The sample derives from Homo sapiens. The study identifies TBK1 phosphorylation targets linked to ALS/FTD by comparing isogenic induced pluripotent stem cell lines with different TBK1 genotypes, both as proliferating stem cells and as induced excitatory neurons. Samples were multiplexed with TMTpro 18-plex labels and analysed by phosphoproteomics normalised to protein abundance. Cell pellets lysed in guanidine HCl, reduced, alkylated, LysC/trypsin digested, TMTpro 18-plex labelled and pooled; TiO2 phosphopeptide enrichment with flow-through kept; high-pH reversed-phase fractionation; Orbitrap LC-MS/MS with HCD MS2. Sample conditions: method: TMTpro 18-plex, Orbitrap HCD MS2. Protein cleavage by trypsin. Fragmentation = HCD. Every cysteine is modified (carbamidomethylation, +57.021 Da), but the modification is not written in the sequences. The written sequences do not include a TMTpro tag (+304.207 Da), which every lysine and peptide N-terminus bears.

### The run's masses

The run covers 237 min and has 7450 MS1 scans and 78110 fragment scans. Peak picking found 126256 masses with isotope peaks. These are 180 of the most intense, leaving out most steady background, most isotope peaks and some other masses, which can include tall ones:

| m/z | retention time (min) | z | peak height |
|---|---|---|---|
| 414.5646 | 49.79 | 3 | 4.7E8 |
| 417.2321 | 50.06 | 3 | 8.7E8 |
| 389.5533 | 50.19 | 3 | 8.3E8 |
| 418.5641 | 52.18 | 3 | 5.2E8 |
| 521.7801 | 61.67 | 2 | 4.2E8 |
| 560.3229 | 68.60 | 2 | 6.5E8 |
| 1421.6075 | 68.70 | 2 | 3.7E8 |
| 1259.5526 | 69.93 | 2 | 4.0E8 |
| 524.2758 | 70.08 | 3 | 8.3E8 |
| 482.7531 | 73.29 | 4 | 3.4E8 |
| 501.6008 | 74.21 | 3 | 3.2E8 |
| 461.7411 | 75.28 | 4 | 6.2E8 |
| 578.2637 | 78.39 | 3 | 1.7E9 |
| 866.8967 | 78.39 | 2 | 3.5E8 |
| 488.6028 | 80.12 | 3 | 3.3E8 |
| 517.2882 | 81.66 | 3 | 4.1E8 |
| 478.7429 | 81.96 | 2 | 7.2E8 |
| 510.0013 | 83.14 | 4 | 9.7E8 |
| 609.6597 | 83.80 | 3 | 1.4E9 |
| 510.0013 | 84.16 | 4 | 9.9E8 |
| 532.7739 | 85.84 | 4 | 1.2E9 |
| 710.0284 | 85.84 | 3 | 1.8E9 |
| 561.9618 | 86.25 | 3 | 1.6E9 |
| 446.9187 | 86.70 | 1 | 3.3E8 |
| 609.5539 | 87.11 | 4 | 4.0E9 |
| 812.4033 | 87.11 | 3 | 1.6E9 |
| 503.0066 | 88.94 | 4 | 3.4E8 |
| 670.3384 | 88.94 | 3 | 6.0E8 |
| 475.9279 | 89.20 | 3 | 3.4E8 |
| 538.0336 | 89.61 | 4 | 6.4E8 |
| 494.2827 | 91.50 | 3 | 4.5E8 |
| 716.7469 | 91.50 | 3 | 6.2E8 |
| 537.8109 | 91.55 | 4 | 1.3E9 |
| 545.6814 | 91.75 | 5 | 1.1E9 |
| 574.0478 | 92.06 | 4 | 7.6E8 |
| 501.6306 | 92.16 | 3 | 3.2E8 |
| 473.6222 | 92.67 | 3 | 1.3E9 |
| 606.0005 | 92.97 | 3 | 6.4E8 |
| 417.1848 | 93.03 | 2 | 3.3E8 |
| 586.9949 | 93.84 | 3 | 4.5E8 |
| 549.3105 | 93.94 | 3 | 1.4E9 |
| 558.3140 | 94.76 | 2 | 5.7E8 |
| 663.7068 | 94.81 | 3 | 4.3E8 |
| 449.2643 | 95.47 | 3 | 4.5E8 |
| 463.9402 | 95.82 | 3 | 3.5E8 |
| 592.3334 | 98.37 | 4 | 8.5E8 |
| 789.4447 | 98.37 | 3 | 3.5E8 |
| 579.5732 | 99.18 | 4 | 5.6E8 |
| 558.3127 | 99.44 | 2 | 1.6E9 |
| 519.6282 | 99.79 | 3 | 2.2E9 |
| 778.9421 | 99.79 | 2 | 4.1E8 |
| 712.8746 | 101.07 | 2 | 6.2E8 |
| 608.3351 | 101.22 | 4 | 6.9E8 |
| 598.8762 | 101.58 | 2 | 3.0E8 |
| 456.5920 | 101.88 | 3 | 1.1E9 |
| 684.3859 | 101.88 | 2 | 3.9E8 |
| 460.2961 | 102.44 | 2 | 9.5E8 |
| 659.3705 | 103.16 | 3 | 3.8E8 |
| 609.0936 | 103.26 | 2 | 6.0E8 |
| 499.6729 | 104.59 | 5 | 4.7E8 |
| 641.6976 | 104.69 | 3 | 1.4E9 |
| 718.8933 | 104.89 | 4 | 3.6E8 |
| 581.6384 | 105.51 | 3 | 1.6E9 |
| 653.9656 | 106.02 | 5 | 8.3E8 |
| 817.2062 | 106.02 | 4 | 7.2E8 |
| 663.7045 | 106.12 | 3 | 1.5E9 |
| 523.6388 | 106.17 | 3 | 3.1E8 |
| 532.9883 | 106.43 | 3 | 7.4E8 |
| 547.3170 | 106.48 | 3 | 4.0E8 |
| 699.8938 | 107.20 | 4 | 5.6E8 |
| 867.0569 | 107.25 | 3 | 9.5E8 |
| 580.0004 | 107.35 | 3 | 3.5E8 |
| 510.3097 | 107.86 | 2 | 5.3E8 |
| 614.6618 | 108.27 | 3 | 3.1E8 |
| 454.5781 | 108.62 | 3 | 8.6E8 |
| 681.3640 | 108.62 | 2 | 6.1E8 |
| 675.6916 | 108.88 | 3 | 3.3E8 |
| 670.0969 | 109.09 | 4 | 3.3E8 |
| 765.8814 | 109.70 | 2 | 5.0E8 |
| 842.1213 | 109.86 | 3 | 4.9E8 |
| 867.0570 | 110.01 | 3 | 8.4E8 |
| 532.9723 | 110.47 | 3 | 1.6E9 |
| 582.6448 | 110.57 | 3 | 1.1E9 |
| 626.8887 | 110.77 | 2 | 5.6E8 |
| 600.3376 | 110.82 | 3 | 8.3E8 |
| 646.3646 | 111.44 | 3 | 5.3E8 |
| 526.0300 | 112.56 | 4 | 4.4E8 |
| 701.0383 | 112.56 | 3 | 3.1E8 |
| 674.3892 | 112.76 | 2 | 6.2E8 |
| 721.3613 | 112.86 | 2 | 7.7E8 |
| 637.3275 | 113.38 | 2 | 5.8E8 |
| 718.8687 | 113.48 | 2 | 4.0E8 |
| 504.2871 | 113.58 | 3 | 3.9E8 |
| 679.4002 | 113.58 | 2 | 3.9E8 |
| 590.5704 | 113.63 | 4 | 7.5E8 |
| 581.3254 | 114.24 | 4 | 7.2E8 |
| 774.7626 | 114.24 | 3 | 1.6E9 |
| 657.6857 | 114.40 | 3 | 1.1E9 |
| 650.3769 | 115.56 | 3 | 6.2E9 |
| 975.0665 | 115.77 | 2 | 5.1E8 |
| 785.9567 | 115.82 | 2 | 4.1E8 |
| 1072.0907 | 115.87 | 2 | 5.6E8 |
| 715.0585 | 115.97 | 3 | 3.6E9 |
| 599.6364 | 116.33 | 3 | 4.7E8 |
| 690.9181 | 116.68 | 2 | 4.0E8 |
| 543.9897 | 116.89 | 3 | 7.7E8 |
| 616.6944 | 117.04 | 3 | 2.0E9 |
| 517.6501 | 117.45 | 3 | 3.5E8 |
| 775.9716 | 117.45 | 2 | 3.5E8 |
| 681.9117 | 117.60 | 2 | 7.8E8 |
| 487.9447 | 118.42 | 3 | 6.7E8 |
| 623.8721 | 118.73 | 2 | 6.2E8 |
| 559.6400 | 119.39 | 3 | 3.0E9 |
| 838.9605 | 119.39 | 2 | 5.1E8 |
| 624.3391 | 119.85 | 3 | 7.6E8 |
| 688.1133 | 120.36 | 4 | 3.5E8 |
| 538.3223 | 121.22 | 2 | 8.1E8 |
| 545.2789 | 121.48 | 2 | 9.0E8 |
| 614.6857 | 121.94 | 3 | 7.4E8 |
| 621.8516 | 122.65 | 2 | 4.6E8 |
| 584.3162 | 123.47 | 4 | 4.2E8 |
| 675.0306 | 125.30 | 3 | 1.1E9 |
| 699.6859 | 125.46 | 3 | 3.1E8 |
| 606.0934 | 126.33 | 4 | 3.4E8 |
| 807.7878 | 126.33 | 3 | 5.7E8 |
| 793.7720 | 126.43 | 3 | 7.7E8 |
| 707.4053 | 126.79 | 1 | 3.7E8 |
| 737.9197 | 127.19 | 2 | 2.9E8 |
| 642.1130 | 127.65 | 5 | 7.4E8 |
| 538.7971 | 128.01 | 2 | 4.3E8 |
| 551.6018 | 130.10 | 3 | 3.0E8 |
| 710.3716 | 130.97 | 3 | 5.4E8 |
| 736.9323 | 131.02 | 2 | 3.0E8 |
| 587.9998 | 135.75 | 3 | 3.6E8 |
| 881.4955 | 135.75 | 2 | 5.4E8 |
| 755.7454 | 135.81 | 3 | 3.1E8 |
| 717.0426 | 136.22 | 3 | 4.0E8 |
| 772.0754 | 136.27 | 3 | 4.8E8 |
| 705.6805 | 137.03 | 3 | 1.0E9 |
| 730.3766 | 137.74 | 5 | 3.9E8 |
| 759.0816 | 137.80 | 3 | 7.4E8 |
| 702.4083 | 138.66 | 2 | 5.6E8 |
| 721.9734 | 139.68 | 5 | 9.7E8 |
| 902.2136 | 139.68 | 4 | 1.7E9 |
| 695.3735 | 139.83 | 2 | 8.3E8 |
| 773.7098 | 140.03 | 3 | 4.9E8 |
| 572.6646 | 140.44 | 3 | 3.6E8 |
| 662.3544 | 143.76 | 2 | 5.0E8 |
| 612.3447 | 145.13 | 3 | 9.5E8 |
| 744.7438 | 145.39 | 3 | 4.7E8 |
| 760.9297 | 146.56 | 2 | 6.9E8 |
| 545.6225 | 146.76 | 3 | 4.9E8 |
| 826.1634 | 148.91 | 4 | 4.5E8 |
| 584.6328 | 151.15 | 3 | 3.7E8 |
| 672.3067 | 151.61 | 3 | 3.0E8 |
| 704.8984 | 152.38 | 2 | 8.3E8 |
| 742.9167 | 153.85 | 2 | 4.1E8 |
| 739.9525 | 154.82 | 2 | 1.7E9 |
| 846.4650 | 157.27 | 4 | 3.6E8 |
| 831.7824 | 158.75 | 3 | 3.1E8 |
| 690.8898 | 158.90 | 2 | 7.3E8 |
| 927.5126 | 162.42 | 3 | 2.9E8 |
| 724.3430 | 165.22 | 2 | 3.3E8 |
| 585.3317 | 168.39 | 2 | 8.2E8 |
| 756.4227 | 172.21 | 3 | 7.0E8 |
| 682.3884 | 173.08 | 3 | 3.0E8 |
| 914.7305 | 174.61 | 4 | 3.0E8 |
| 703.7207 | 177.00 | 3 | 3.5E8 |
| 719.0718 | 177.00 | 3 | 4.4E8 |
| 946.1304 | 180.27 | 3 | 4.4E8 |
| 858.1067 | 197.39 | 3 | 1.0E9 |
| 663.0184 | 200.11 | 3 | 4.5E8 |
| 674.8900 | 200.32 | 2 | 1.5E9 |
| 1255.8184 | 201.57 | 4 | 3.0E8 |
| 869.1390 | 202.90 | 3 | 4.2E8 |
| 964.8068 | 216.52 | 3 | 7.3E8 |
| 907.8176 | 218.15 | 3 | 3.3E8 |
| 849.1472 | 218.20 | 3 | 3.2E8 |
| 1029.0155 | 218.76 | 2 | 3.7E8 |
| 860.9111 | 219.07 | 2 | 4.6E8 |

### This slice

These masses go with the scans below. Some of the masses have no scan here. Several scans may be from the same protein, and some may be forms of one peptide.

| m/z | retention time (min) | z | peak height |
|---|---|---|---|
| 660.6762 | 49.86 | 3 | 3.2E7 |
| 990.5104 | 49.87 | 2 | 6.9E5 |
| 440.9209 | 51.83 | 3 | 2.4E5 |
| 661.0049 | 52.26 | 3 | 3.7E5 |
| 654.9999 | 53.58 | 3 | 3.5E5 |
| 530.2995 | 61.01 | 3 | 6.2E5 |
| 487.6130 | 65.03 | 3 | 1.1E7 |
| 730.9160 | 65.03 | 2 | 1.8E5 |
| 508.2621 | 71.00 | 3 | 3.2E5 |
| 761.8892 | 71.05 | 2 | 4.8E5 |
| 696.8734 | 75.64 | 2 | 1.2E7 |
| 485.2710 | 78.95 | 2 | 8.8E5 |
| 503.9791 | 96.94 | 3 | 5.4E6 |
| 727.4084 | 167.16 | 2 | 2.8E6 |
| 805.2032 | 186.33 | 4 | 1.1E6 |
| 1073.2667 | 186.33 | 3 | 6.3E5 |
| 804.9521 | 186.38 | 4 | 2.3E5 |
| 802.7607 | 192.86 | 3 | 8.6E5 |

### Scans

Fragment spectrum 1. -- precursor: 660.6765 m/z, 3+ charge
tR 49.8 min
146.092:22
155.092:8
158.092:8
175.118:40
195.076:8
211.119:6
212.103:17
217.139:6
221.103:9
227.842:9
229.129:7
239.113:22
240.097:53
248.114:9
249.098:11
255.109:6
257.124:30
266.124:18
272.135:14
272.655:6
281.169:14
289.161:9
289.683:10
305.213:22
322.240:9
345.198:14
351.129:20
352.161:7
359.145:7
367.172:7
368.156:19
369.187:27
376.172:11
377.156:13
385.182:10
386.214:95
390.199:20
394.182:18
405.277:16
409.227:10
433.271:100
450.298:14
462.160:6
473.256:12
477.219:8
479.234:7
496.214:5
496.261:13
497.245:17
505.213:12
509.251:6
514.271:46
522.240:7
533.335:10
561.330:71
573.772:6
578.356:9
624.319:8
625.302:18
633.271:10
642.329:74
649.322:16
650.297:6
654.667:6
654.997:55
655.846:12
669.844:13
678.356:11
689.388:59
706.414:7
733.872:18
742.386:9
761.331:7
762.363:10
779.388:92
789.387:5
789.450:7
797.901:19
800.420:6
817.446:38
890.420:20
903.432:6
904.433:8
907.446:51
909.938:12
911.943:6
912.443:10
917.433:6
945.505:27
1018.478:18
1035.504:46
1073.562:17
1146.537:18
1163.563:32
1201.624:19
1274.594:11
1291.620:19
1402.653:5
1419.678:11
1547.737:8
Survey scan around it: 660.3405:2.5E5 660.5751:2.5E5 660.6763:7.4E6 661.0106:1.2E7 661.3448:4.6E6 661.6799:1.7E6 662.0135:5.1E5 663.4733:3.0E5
Best match: QQQQQQQHQQPNR (near certain, 99%)
From: GRB10-interacting GYF protein 2 (GIGYF2, Q6Y7W6)
Peak identities:
158.092 y1-NH3
175.118 y1
212.103 int PN
229.129 int QQ-CO
257.124 int QQ
266.124 int QH
272.135 y2-NH3
289.161 y2
305.213 whole tag
369.187 y3-NH3
385.182 int QQQ
386.214 y3
390.199 y6^2+
394.182 int QQH
405.277 a1
433.271 b1
496.261 y4-H2O
497.245 y4-NH3
514.271 y4
522.240 int QQQH
533.335 a2
561.330 b2
573.772 y9-NH3^2+
625.302 y5-NH3
642.329 y5
654.667 precursor-H2O^3+
654.997 precursor-NH3^3+
669.844 b8^2+
689.388 b3
733.872 b9^2+
762.363 y6-NH3
779.388 y6
789.387 b10-NH3^2+
789.450 a4
797.901 b10^2+
800.420 b4-NH3
817.446 b4
890.420 y7-NH3
907.446 y7
945.505 b5
1018.478 y8-NH3
1035.504 y8
1073.562 b6
1146.537 y9-NH3
1163.563 y9
1201.624 b7
1274.594 y10-NH3
1291.620 y10
1402.653 y11-NH3
1419.678 y11
1547.737 y12

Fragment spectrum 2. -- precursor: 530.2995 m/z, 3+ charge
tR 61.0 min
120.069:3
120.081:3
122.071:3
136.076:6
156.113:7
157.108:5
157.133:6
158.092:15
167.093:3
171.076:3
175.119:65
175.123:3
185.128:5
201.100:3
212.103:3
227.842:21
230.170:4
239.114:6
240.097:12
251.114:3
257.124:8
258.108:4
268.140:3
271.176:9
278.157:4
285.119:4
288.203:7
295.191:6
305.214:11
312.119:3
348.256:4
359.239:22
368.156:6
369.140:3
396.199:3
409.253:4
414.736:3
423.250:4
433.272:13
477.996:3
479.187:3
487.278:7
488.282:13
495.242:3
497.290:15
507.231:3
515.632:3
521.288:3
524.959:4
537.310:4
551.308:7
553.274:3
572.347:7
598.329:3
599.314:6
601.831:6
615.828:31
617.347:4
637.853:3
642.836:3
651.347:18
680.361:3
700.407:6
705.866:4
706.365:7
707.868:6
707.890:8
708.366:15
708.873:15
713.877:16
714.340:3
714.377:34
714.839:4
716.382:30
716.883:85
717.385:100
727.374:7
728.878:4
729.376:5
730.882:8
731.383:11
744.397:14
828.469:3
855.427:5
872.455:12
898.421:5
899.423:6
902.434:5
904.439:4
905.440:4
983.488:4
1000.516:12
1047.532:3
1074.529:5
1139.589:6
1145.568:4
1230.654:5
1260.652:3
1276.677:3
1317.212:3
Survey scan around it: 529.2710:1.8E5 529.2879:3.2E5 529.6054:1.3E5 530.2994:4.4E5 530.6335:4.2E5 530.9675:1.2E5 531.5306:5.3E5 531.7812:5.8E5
Best match: QRQQQQEALR (near certain, 99%)
From: GRB10-interacting GYF protein 2 (GIGYF2, Q6Y7W6)
Peak identities:
157.108 y1-H2O
158.092 y1-NH3
175.119 y1
271.176 y2-NH3
288.203 y2
295.191 b2^2+
305.214 whole tag
359.239 y3
414.736 b4-NH3^2+
423.250 b4^2+
433.272 b1
487.278 b5^2+
488.282 y4
551.308 b6^2+
572.347 b2-NH3
598.329 y5-H2O
599.314 y5-NH3
615.828 b7^2+
642.836 b8-NH3^2+
651.347 b8^2+
700.407 b3-NH3
707.890 b9^2+
727.374 y6-NH3
744.397 y6
828.469 b4-NH3
855.427 y7-NH3
872.455 y7
983.488 y8-NH3
1000.516 y8
1139.589 y9-NH3
1230.654 b7

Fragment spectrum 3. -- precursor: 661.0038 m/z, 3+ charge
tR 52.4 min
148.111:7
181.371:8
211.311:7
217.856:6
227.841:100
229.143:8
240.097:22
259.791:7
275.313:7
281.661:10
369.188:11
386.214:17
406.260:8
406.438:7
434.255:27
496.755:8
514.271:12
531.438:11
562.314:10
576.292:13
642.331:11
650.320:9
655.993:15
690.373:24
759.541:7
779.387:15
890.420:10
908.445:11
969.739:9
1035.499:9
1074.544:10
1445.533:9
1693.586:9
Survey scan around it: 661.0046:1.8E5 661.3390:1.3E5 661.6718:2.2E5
Relative to scan 1, this peptide measures about 0.98 Da heavier. The peaks in common include that scan's y3, y4, y5, y6 and y8. Moved by the same mass: that scan's b1 to 434.255, b2 to 562.314, b3 to 690.373, b6 to 1074.544.
Best match: Q[+0.9840]QQQQQQHQQPNR (very likely, 95%)
From: GRB10-interacting GYF protein 2 (GIGYF2, Q6Y7W6)
Peak identities:
369.188 y3-NH3
386.214 y3
406.260 a1
434.255 b1
514.271 y4
562.314 b2
642.331 y5
690.373 b3
779.387 y6
890.420 y7-NH3
1035.499 y8
1074.544 b6

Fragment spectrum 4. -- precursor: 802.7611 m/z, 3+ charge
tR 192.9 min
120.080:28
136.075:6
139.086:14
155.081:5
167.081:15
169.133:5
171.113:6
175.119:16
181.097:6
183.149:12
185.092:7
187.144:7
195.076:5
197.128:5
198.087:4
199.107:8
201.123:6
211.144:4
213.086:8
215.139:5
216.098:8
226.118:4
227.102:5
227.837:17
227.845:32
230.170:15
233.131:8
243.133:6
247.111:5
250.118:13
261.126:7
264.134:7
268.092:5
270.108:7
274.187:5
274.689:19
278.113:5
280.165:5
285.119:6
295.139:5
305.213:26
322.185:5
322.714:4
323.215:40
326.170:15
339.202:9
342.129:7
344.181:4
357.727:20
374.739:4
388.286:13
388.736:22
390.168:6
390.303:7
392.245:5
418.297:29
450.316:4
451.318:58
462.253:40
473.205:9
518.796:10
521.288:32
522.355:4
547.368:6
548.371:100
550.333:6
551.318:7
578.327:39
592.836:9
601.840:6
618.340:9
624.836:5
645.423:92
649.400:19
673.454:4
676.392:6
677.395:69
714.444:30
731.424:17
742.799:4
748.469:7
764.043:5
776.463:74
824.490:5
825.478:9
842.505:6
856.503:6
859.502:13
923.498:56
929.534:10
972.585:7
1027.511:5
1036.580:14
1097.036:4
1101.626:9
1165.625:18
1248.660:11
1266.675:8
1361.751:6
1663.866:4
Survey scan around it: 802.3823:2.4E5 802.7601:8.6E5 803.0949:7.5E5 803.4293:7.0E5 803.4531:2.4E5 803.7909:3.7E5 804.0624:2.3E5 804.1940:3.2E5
Best match: ICVVM[+15.9949]LETLSQS[+79.9663]PPK (near certain, 99%)
From: Poly(rC)-binding protein 2 (PCBP2, Q15366)
Peak identities:
187.144 int TL-CO
197.128 int TL-H2O
198.087 int SQ-H2O
201.123 int LS
215.139 int TL
216.098 int SQ
233.131 int M[+15.9949]L-CO
243.133 int LE
247.111 int VM[+15.9949]
261.126 int M[+15.9949]L
274.689 y2^2+
305.213 whole tag
323.215 y3^2+
326.170 int LET-H2O
344.181 int LET
357.727 y4-H3PO4^2+
390.168 int M[+15.9949]LE
390.303 a1
418.297 b1
451.318 y1
548.371 y2
550.333 a2
578.327 b2
645.423 y3
649.400 a3
677.395 b3
714.444 y4-H3PO4
748.469 a4
776.463 b4
842.505 y5-H3PO4
859.502 b5-CH4SO
923.498 b5
929.534 y6-H3PO4
972.585 b6-CH4SO
1027.511 y6
1036.580 b6
1101.626 b7-CH4SO
1165.625 b7
1248.660 b8-H2O
1266.675 b8
1361.751 b9-H2O
1663.866 b12-H3PO4

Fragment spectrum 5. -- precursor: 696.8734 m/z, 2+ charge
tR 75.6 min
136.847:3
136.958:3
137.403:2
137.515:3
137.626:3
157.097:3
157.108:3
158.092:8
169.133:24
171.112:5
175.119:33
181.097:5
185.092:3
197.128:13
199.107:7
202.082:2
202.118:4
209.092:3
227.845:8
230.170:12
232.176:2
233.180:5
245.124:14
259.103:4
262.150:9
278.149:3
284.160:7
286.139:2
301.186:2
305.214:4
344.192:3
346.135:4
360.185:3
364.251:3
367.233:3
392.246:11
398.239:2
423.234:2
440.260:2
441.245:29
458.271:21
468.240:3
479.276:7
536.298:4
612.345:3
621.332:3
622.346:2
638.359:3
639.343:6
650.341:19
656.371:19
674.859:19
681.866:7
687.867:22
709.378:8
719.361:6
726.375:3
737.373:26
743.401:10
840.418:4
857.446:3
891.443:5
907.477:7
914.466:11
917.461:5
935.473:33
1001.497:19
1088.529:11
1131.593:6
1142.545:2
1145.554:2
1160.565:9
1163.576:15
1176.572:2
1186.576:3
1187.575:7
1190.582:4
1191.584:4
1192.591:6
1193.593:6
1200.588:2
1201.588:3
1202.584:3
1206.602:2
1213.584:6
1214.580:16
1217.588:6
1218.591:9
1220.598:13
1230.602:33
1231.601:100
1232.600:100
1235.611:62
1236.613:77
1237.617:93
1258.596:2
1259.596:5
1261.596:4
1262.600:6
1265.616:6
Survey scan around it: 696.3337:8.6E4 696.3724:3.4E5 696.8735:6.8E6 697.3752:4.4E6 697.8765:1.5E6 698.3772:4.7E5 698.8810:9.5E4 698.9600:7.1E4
Best match: SSGNSPTPVSR (near certain, 99%)
From: BAG family molecular chaperone regulator 4 (BAG4, O95429)
Peak identities:
157.108 y1-H2O
158.092 y1-NH3
175.119 y1
245.124 y2-NH3
259.103 int SGN
262.150 y2
284.160 int PVS
286.139 int SPT
305.214 whole tag
344.192 y3-NH3
346.135 int SGNS
364.251 a1
392.246 b1
440.260 y4-H2O
441.245 y4-NH3
458.271 y4
479.276 b2
536.298 b3
622.346 a4
638.359 y6-H2O
639.343 y6-NH3
650.341 b4
656.371 y6
687.867 precursor-H2O^2+
709.378 a5
719.361 b5-H2O
726.375 y7-NH3
737.373 b5
743.401 y7
840.418 y8-NH3
857.446 y8
907.477 a7
914.466 y9
917.461 b7-H2O
935.473 b7
1001.497 y10
1131.593 b9
1201.588 b10-NH3
1202.584 b10-NH3 M+1

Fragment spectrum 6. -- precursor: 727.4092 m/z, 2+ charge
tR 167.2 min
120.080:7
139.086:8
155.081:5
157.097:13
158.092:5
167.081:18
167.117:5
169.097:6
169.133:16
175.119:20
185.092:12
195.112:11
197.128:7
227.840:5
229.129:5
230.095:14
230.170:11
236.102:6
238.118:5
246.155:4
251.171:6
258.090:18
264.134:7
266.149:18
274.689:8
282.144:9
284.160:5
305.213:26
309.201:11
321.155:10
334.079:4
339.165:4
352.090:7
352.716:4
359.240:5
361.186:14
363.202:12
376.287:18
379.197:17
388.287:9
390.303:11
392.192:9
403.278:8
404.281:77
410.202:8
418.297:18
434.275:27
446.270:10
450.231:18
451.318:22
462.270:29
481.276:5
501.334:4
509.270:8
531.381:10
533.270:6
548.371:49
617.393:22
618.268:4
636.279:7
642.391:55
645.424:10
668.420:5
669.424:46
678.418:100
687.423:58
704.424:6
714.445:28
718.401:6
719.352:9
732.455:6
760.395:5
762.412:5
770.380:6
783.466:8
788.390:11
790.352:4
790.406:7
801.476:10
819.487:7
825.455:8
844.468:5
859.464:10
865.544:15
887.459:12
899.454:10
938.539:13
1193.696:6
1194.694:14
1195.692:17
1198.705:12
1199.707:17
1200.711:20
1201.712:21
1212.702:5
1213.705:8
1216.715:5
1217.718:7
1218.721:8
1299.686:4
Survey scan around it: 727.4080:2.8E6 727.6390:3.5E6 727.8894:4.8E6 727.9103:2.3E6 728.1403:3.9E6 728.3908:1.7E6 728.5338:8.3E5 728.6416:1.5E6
Best match: ILNS[+79.9663]PVSLAR (near certain, 98%)
From: Hormonally up-regulated neu tumor-associated kinase (HUNK, P57058)
Peak identities:
158.092 y1-NH3
175.119 y1
229.129 y2-NH3
246.155 y2
266.149 int PVS-H2O
284.160 int PVS
305.213 whole tag
359.240 y3
390.303 a1
418.297 b1
446.270 y4
531.381 b2
642.391 y6
645.424 b3
678.418 precursor-H3PO4^2+
714.445 b4-H3PO4
718.401 precursor-H2O^2+
825.455 y8-H3PO4
938.539 y9-H3PO4

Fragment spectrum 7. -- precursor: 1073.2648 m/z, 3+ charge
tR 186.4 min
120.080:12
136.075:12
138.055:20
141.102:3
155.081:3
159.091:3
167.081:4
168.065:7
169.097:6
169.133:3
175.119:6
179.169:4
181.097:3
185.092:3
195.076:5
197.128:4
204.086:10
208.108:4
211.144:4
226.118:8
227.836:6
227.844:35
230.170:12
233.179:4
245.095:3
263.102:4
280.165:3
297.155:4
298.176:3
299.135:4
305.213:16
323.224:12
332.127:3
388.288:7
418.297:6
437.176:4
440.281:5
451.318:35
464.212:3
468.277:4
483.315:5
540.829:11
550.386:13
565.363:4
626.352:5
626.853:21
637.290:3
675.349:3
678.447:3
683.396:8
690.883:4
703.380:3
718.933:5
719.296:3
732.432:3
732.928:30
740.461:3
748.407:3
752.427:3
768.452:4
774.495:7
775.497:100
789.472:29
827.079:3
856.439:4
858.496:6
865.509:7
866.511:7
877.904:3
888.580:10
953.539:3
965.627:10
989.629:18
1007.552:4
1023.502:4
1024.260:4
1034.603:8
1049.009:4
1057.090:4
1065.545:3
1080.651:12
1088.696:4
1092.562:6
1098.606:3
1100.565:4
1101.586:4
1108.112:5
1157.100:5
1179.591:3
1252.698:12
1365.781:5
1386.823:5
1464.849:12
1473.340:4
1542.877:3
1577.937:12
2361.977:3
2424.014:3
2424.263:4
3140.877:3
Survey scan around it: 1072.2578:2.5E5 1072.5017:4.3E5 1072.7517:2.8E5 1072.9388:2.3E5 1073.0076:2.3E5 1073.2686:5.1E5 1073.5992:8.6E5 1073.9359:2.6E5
Best match: IKDN[+0.9840]GDLVLS[+79.9663]SPSNVTLPQVK (very likely, 90%)
From: Glucocorticoid receptor (NR3C1, P04150)
Peak identities:
167.081 int SP-H2O
185.092 int SP
211.144 int LP
226.118 int PQ
299.135 int PSN
305.213 whole tag
418.297 b1
451.318 y1
483.315 b3^2+
540.829 b4^2+
550.386 y2
626.853 b6^2+
678.447 y3
683.396 b7^2+
732.928 b8^2+
775.497 y4
789.472 b9^2+
888.580 y5
965.627 b3
989.629 y6
1065.545 b14^2+
1080.651 b4
1088.696 y7
1157.100 b16-NH3^2+
1252.698 b6
1365.781 b7
1386.823 y10
1464.849 b8
1542.877 y12-H3PO4
1577.937 b9

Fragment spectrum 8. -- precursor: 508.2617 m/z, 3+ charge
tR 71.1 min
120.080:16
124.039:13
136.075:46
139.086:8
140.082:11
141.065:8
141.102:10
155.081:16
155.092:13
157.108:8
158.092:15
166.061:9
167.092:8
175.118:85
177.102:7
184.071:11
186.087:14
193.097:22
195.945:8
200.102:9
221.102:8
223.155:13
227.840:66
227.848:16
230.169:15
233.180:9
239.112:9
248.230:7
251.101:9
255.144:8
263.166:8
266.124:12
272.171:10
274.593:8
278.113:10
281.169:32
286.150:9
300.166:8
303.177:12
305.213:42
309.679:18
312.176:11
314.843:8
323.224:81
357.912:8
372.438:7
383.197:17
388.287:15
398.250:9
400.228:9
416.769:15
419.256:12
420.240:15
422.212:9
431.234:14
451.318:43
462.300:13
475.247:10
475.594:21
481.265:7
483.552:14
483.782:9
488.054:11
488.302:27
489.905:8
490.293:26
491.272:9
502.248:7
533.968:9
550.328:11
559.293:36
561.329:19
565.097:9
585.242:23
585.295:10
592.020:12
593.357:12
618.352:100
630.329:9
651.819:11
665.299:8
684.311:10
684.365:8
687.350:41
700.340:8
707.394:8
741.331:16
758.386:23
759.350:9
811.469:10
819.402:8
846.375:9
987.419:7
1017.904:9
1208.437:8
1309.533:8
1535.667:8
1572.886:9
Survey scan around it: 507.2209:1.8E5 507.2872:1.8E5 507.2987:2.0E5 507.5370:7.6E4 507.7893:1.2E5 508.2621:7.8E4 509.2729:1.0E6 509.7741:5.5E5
Best match: GGAAGM[+15.9949]AGAGAGAGAR (near certain, 99%)
From: Mitochondrial carrier homolog 1 (MTCH1, Q9NZJ7)
Peak identities:
157.108 y1-H2O
158.092 y1-NH3
175.118 y1
186.087 int GAG
200.102 int GAA
286.150 y3-NH3
303.177 y3
305.213 whole tag
419.256 b2
431.234 y5
462.300 a3
490.293 b3
559.293 y7
561.329 b4
618.352 b5
630.329 y8
687.350 y9
758.386 y10

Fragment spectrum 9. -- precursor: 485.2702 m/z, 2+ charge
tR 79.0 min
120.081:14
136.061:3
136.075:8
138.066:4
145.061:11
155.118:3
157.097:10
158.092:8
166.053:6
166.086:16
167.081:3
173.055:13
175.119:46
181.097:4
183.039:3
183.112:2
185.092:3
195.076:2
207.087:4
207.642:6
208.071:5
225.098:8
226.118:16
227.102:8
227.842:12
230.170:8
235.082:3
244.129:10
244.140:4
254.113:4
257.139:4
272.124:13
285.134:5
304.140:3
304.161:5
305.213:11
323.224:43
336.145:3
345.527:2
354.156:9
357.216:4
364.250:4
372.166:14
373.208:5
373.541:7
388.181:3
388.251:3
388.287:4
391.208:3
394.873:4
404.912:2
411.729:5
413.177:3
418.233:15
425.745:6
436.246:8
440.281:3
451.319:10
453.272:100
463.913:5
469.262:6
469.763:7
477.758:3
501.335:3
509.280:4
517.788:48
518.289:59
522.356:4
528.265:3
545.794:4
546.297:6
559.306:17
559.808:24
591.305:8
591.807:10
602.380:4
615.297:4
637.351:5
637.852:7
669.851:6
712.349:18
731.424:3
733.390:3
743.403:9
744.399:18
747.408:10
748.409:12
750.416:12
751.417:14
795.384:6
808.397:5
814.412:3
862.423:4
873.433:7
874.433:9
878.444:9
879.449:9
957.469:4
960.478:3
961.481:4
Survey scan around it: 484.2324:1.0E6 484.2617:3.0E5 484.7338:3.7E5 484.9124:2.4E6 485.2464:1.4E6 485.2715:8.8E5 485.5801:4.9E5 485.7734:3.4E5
Best match: no reliable match

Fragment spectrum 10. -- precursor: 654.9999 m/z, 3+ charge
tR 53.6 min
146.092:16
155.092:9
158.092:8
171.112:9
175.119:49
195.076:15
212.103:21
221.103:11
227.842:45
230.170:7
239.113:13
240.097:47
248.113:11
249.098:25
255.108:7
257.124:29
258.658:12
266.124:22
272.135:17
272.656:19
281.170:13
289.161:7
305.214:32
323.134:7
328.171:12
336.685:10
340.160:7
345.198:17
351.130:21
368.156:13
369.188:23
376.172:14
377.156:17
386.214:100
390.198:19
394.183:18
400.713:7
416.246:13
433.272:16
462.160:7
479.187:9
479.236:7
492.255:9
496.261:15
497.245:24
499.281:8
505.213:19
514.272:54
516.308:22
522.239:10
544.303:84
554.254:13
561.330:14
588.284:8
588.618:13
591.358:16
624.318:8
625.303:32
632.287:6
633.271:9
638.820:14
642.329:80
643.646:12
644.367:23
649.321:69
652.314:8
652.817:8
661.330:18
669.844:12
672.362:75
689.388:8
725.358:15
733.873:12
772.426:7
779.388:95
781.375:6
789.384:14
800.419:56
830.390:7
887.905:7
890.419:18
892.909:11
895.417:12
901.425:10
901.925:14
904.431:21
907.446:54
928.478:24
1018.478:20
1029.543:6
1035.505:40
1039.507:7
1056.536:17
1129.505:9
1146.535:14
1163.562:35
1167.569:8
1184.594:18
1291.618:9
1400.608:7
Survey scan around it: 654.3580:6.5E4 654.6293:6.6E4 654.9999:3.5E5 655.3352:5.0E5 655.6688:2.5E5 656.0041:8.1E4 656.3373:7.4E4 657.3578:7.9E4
Best match: QQQ[-17.0265]QQQQHQQPNR (toss-up, 40%); QQ[-17.0265]QQQQQHQQPNR (long shot, 20%); Q[-17.0265]QQQQQQHQQPNR (long shot, 10%); QQQQ[-17.0265]QQQHQQPNR (long shot, 5%); anything else (long shot, 25%)
Positional isomers that this scan does not fully resolve.
From: GRB10-interacting GYF protein 2 (GIGYF2, Q6Y7W6), if the peptide is right
Peak identities for the first candidate:
158.092 y1-NH3
175.119 y1
212.103 int PN
240.097 int QQ[-17.0265]
257.124 int QQ
266.124 int QH
272.135 y2-NH3
289.161 y2
305.214 whole tag
340.160 int QPN
368.156 int QQ[-17.0265]Q
369.188 y3-NH3
386.214 y3
390.198 y6^2+
394.183 int QQH
433.272 b1
496.261 y4-H2O
497.245 y4-NH3
514.272 y4
522.239 int QQQH
544.303 b2-NH3
561.330 b2
625.303 y5-NH3
642.329 y5
644.367 a3
649.321 precursor-NH3^3+
652.817 b8-NH3^2+
661.330 b8^2+
672.362 b3
725.358 b9^2+
772.426 a4
779.388 y6
789.384 b10^2+
800.419 b4
890.419 y7-NH3
907.446 y7
928.478 b5
1018.478 y8-NH3
1035.505 y8
1039.507 b6-NH3
1056.536 b6
1146.535 y9-NH3
1163.562 y9
1167.569 b7-NH3
1184.594 b7
1291.618 y10

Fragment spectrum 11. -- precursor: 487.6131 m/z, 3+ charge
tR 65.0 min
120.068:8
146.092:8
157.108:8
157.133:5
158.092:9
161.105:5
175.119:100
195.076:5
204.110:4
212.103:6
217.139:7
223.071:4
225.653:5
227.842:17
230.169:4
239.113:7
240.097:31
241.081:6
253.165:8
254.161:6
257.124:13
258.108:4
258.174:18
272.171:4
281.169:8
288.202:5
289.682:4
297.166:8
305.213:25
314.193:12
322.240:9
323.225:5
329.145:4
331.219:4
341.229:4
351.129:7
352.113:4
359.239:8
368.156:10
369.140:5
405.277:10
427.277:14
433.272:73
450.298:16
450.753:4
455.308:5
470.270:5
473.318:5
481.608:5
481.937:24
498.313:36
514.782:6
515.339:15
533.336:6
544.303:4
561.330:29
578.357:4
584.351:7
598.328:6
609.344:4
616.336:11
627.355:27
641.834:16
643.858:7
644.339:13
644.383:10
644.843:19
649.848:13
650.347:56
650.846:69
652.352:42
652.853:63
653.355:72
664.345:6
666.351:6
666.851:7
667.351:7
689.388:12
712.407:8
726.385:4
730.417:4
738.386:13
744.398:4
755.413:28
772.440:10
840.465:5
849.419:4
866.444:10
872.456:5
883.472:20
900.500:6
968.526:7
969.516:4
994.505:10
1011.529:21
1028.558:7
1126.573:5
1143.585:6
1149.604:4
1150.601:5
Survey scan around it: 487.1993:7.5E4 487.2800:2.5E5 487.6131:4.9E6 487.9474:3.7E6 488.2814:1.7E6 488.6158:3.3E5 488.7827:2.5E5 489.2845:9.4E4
Best match: QQQQEALRR (near certain, 99%)
From: GRB10-interacting GYF protein 2 (GIGYF2, Q6Y7W6)
Peak identities:
157.108 y1-H2O
158.092 y1-NH3
175.119 y1
258.174 y4^2+
305.213 whole tag
314.193 y2-NH3
329.145 int QEA
331.219 y2
341.229 int ALR
405.277 a1
427.277 y3-NH3
433.272 b1
450.753 y7^2+
470.270 int EALR
481.608 precursor-H2O^3+
481.937 precursor-NH3^3+
498.313 y4-NH3
514.782 y8^2+
515.339 y4
533.336 a2
544.303 b2-NH3
561.330 b2
627.355 y5-NH3
643.858 b8^2+
644.383 y5
689.388 b3
755.413 y6-NH3
772.440 y6
883.472 y7-NH3
900.500 y7
1011.529 y8-NH3
1028.558 y8

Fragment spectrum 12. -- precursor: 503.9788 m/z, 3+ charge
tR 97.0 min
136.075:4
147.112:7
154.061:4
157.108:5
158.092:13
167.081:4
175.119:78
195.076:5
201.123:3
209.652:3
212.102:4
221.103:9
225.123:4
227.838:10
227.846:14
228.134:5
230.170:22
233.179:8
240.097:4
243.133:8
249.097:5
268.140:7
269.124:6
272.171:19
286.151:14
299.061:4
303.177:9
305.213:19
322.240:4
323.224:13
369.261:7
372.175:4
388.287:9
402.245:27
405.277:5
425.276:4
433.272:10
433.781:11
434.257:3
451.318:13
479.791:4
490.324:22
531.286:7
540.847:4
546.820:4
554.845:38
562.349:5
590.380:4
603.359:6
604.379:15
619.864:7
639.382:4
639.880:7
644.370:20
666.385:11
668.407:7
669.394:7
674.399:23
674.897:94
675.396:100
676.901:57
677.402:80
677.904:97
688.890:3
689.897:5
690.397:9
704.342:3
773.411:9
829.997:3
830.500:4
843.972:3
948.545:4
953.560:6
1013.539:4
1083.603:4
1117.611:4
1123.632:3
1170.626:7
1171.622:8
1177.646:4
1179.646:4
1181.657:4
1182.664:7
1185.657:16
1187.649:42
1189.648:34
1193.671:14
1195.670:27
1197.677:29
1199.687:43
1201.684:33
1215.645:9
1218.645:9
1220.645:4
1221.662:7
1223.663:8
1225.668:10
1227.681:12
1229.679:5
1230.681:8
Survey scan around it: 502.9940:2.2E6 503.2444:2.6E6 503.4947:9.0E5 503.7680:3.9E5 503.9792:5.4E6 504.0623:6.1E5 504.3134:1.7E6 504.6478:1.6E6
Best match: KELEVQR (very likely, 90%); KEIEVQR (long shot, 10%)
Leucine and isoleucine cannot be told apart here.
From: GRB10-interacting GYF protein 2 (GIGYF2, Q6Y7W6) (or a close relative)
Peak identities for the first candidate:
157.108 y1-H2O
158.092 y1-NH3
175.119 y1
286.151 y2-NH3
303.177 y2
305.213 whole tag
369.261 b1^2+
402.245 y3
433.781 b2^2+
490.324 b3^2+
531.286 y4
554.845 b4^2+
604.379 b5^2+
644.370 y5
668.407 b6^2+
773.411 y6

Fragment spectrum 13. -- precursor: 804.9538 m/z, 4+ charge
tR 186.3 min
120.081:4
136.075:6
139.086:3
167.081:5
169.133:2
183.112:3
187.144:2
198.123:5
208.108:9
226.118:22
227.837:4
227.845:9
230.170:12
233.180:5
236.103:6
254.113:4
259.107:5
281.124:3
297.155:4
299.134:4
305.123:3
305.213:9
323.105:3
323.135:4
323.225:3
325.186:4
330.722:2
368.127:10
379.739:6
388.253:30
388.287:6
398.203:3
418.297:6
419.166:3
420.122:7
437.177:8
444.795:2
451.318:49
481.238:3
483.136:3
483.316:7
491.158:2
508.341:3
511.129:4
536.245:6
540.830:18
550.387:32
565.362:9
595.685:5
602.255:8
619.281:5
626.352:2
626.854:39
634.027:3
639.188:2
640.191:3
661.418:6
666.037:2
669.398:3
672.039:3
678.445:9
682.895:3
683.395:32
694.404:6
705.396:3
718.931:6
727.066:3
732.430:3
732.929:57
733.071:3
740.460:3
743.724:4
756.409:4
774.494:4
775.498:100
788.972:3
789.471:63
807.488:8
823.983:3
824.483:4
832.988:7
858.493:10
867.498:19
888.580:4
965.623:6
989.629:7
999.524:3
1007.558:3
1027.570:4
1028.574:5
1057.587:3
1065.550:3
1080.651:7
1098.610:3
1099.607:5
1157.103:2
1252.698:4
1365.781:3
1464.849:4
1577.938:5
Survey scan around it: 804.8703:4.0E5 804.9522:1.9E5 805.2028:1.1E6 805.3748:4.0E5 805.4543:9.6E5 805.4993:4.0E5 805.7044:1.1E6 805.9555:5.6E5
Compared with scan 7, the neutral mass is about 0.99 Da lighter. Shared peaks include that scan's b3, b3^2+, y1, y2, y3, y4, y5 and y6. Moved by the same mass, divided by the ion's charge: that scan's b8^2+ to 732.430, b9^2+ to 788.972.
Best match: IKDNGDLVLSS[+79.9663]PSNVTLPQVK (likely, 70%); IKDNGDLVLS[+79.9663]SPSNVTLPQVK (long shot, 15%); IKDNGDLVLSSPS[+79.9663]NVTLPQVK (long shot, 15%)
Positional isomers that this scan does not fully resolve.
From: Glucocorticoid receptor (NR3C1, P04150)
Peak identities for the first candidate:
281.124 int PSN-H2O
299.134 int PSN
305.213 whole tag
325.186 int PQV
379.739 y4-NH3^2+
388.253 y4^2+
398.203 int PSNV
418.297 b1
444.795 y5^2+
451.318 y1
483.316 b3^2+
550.387 y2
661.418 y3-NH3
678.445 y3
732.430 b8^2+
775.498 y4
788.972 b9^2+
823.983 b10-NH3^2+
824.483 b10-NH3^2+ M+1
888.580 y5
965.623 b3
989.629 y6
999.524 b13-NH3^2+

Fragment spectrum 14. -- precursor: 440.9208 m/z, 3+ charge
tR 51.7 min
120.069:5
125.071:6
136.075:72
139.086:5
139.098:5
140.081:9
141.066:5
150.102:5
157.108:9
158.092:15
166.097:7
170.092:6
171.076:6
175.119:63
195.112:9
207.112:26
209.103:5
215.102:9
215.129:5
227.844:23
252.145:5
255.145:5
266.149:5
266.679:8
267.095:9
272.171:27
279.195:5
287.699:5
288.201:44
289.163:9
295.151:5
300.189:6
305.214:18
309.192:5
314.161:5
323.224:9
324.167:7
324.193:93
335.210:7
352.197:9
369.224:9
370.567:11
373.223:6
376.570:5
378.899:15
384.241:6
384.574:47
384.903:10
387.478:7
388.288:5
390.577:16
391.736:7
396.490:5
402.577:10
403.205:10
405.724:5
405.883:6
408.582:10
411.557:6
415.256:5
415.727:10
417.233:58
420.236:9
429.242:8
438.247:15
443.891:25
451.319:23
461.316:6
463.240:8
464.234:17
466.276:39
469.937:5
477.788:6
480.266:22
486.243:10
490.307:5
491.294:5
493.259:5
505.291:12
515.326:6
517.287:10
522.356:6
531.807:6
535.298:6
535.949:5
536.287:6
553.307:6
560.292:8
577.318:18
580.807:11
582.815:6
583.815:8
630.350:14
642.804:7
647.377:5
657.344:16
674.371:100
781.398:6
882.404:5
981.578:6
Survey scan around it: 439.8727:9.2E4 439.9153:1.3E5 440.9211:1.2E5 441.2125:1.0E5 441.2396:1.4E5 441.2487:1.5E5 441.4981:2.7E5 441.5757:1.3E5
Best match: ARDPPPAHR (near certain, 99%)
From: Mitochondrial carrier homolog 1 (MTCH1, Q9NZJ7)
Peak identities:
157.108 y1-H2O
158.092 y1-NH3
175.119 y1
266.149 int PPA
266.679 b2^2+
289.163 y5^2+
295.151 y2-NH3
305.214 whole tag
324.193 b3^2+
403.205 int PPAH
463.240 y4-NH3
480.266 y4
505.291 b7^2+
515.326 b2-NH3
560.292 y5-NH3
577.318 y5
630.350 b3-NH3
647.377 b3
657.344 y6-NH3
674.371 y6

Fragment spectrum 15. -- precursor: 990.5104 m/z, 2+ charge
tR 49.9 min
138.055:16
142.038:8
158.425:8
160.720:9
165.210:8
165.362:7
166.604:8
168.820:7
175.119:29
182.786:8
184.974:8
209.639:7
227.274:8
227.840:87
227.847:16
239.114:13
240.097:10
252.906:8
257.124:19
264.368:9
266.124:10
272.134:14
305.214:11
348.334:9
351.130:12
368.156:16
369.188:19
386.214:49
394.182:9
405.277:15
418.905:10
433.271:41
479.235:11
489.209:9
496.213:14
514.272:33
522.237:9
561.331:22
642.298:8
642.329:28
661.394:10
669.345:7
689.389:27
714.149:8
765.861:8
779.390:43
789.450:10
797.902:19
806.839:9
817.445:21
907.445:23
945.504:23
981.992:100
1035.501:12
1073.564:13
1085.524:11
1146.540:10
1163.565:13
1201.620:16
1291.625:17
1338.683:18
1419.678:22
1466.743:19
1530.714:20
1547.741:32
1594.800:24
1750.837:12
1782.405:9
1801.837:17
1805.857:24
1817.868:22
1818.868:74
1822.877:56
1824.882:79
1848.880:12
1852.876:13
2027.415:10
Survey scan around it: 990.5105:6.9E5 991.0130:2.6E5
Same neutral mass as scan 1, in a different charge state and at about the same time. Shared peaks include scan 1's y5, y6, y7, y8, y9, y10, y11 and y12.
Best match: QQQQQQQHQQPNR (near certain, 99%)
From: GRB10-interacting GYF protein 2 (GIGYF2, Q6Y7W6)
Peak identities:
175.119 y1
257.124 int QQ
266.124 int QH
272.134 y2-NH3
305.214 whole tag
369.188 y3-NH3
386.214 y3
394.182 int QQH
405.277 a1
433.271 b1
514.272 y4
561.331 b2
642.329 y5
661.394 a3
689.389 b3
765.861 y12-NH3^2+
779.390 y6
789.450 a4
797.902 b10^2+
817.445 b4
907.445 y7
945.504 b5
981.992 precursor-NH3^2+
1035.501 y8
1073.564 b6
1146.540 y9-NH3
1163.565 y9
1201.620 b7
1291.625 y10
1338.683 b8
1419.678 y11
1466.743 b9
1530.714 y12-NH3
1547.741 y12
1594.800 b10

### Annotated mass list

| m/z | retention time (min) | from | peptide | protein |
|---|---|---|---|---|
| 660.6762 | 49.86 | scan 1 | QQQQQQQHQQPNR | GIGYF2 |
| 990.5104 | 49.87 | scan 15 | QQQQQQQHQQPNR | GIGYF2 |
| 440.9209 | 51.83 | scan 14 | ARDPPPAHR | MTCH1 |
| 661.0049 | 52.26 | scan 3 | Q[+0.9840]QQQQQQHQQPNR | GIGYF2 |
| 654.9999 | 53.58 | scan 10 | QQQ[-17.0265]QQQQHQQPNR (only a guess) | GIGYF2, if the peptide is right |
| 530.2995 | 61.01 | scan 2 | QRQQQQEALR | GIGYF2 |
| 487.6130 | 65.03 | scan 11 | QQQQEALRR | GIGYF2 |
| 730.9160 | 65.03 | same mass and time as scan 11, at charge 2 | QQQQEALRR | GIGYF2 |
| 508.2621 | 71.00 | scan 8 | GGAAGM[+15.9949]AGAGAGAGAR | MTCH1 |
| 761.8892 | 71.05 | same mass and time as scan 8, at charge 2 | GGAAGM[+15.9949]AGAGAGAGAR | MTCH1 |
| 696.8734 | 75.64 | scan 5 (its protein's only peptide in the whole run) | SSGNSPTPVSR | BAG4 (rests on one peptide) |
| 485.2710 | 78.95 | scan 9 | no label | - |
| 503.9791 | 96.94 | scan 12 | KELEVQR | GIGYF2 (or a close relative) |
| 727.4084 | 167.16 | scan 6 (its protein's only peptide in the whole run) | ILNS[+79.9663]PVSLAR | HUNK (rests on one peptide) |
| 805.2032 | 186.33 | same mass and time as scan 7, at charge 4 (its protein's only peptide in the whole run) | IKDN[+0.9840]GDLVLS[+79.9663]SPSNVTLPQVK | NR3C1 (rests on one peptide) |
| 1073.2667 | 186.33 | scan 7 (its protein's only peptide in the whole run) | IKDN[+0.9840]GDLVLS[+79.9663]SPSNVTLPQVK | NR3C1 (rests on one peptide) |
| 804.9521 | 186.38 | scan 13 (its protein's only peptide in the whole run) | IKDNGDLVLSS[+79.9663]PSNVTLPQVK (site uncertain) | NR3C1 (rests on one peptide) |
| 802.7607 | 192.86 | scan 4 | ICVVM[+15.9949]LETLSQS[+79.9663]PPK | PCBP2 |

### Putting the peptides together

- Scans 1, 2, 3, 11, 12 and 15: 4 peptides of GRB10-interacting GYF protein 2 (GIGYF2, Q6Y7W6). These scans cover residues 885-891, 898-908 and 1016-1028 of its 1299 residues. 1 of the peptides could also come from a close relative. Scan 10 may belong here too.
- Scans 8 and 14: 2 peptides of Mitochondrial carrier homolog 1 (MTCH1, Q9NZJ7). These scans cover residues 14-29 and 40-48 of its 389 residues.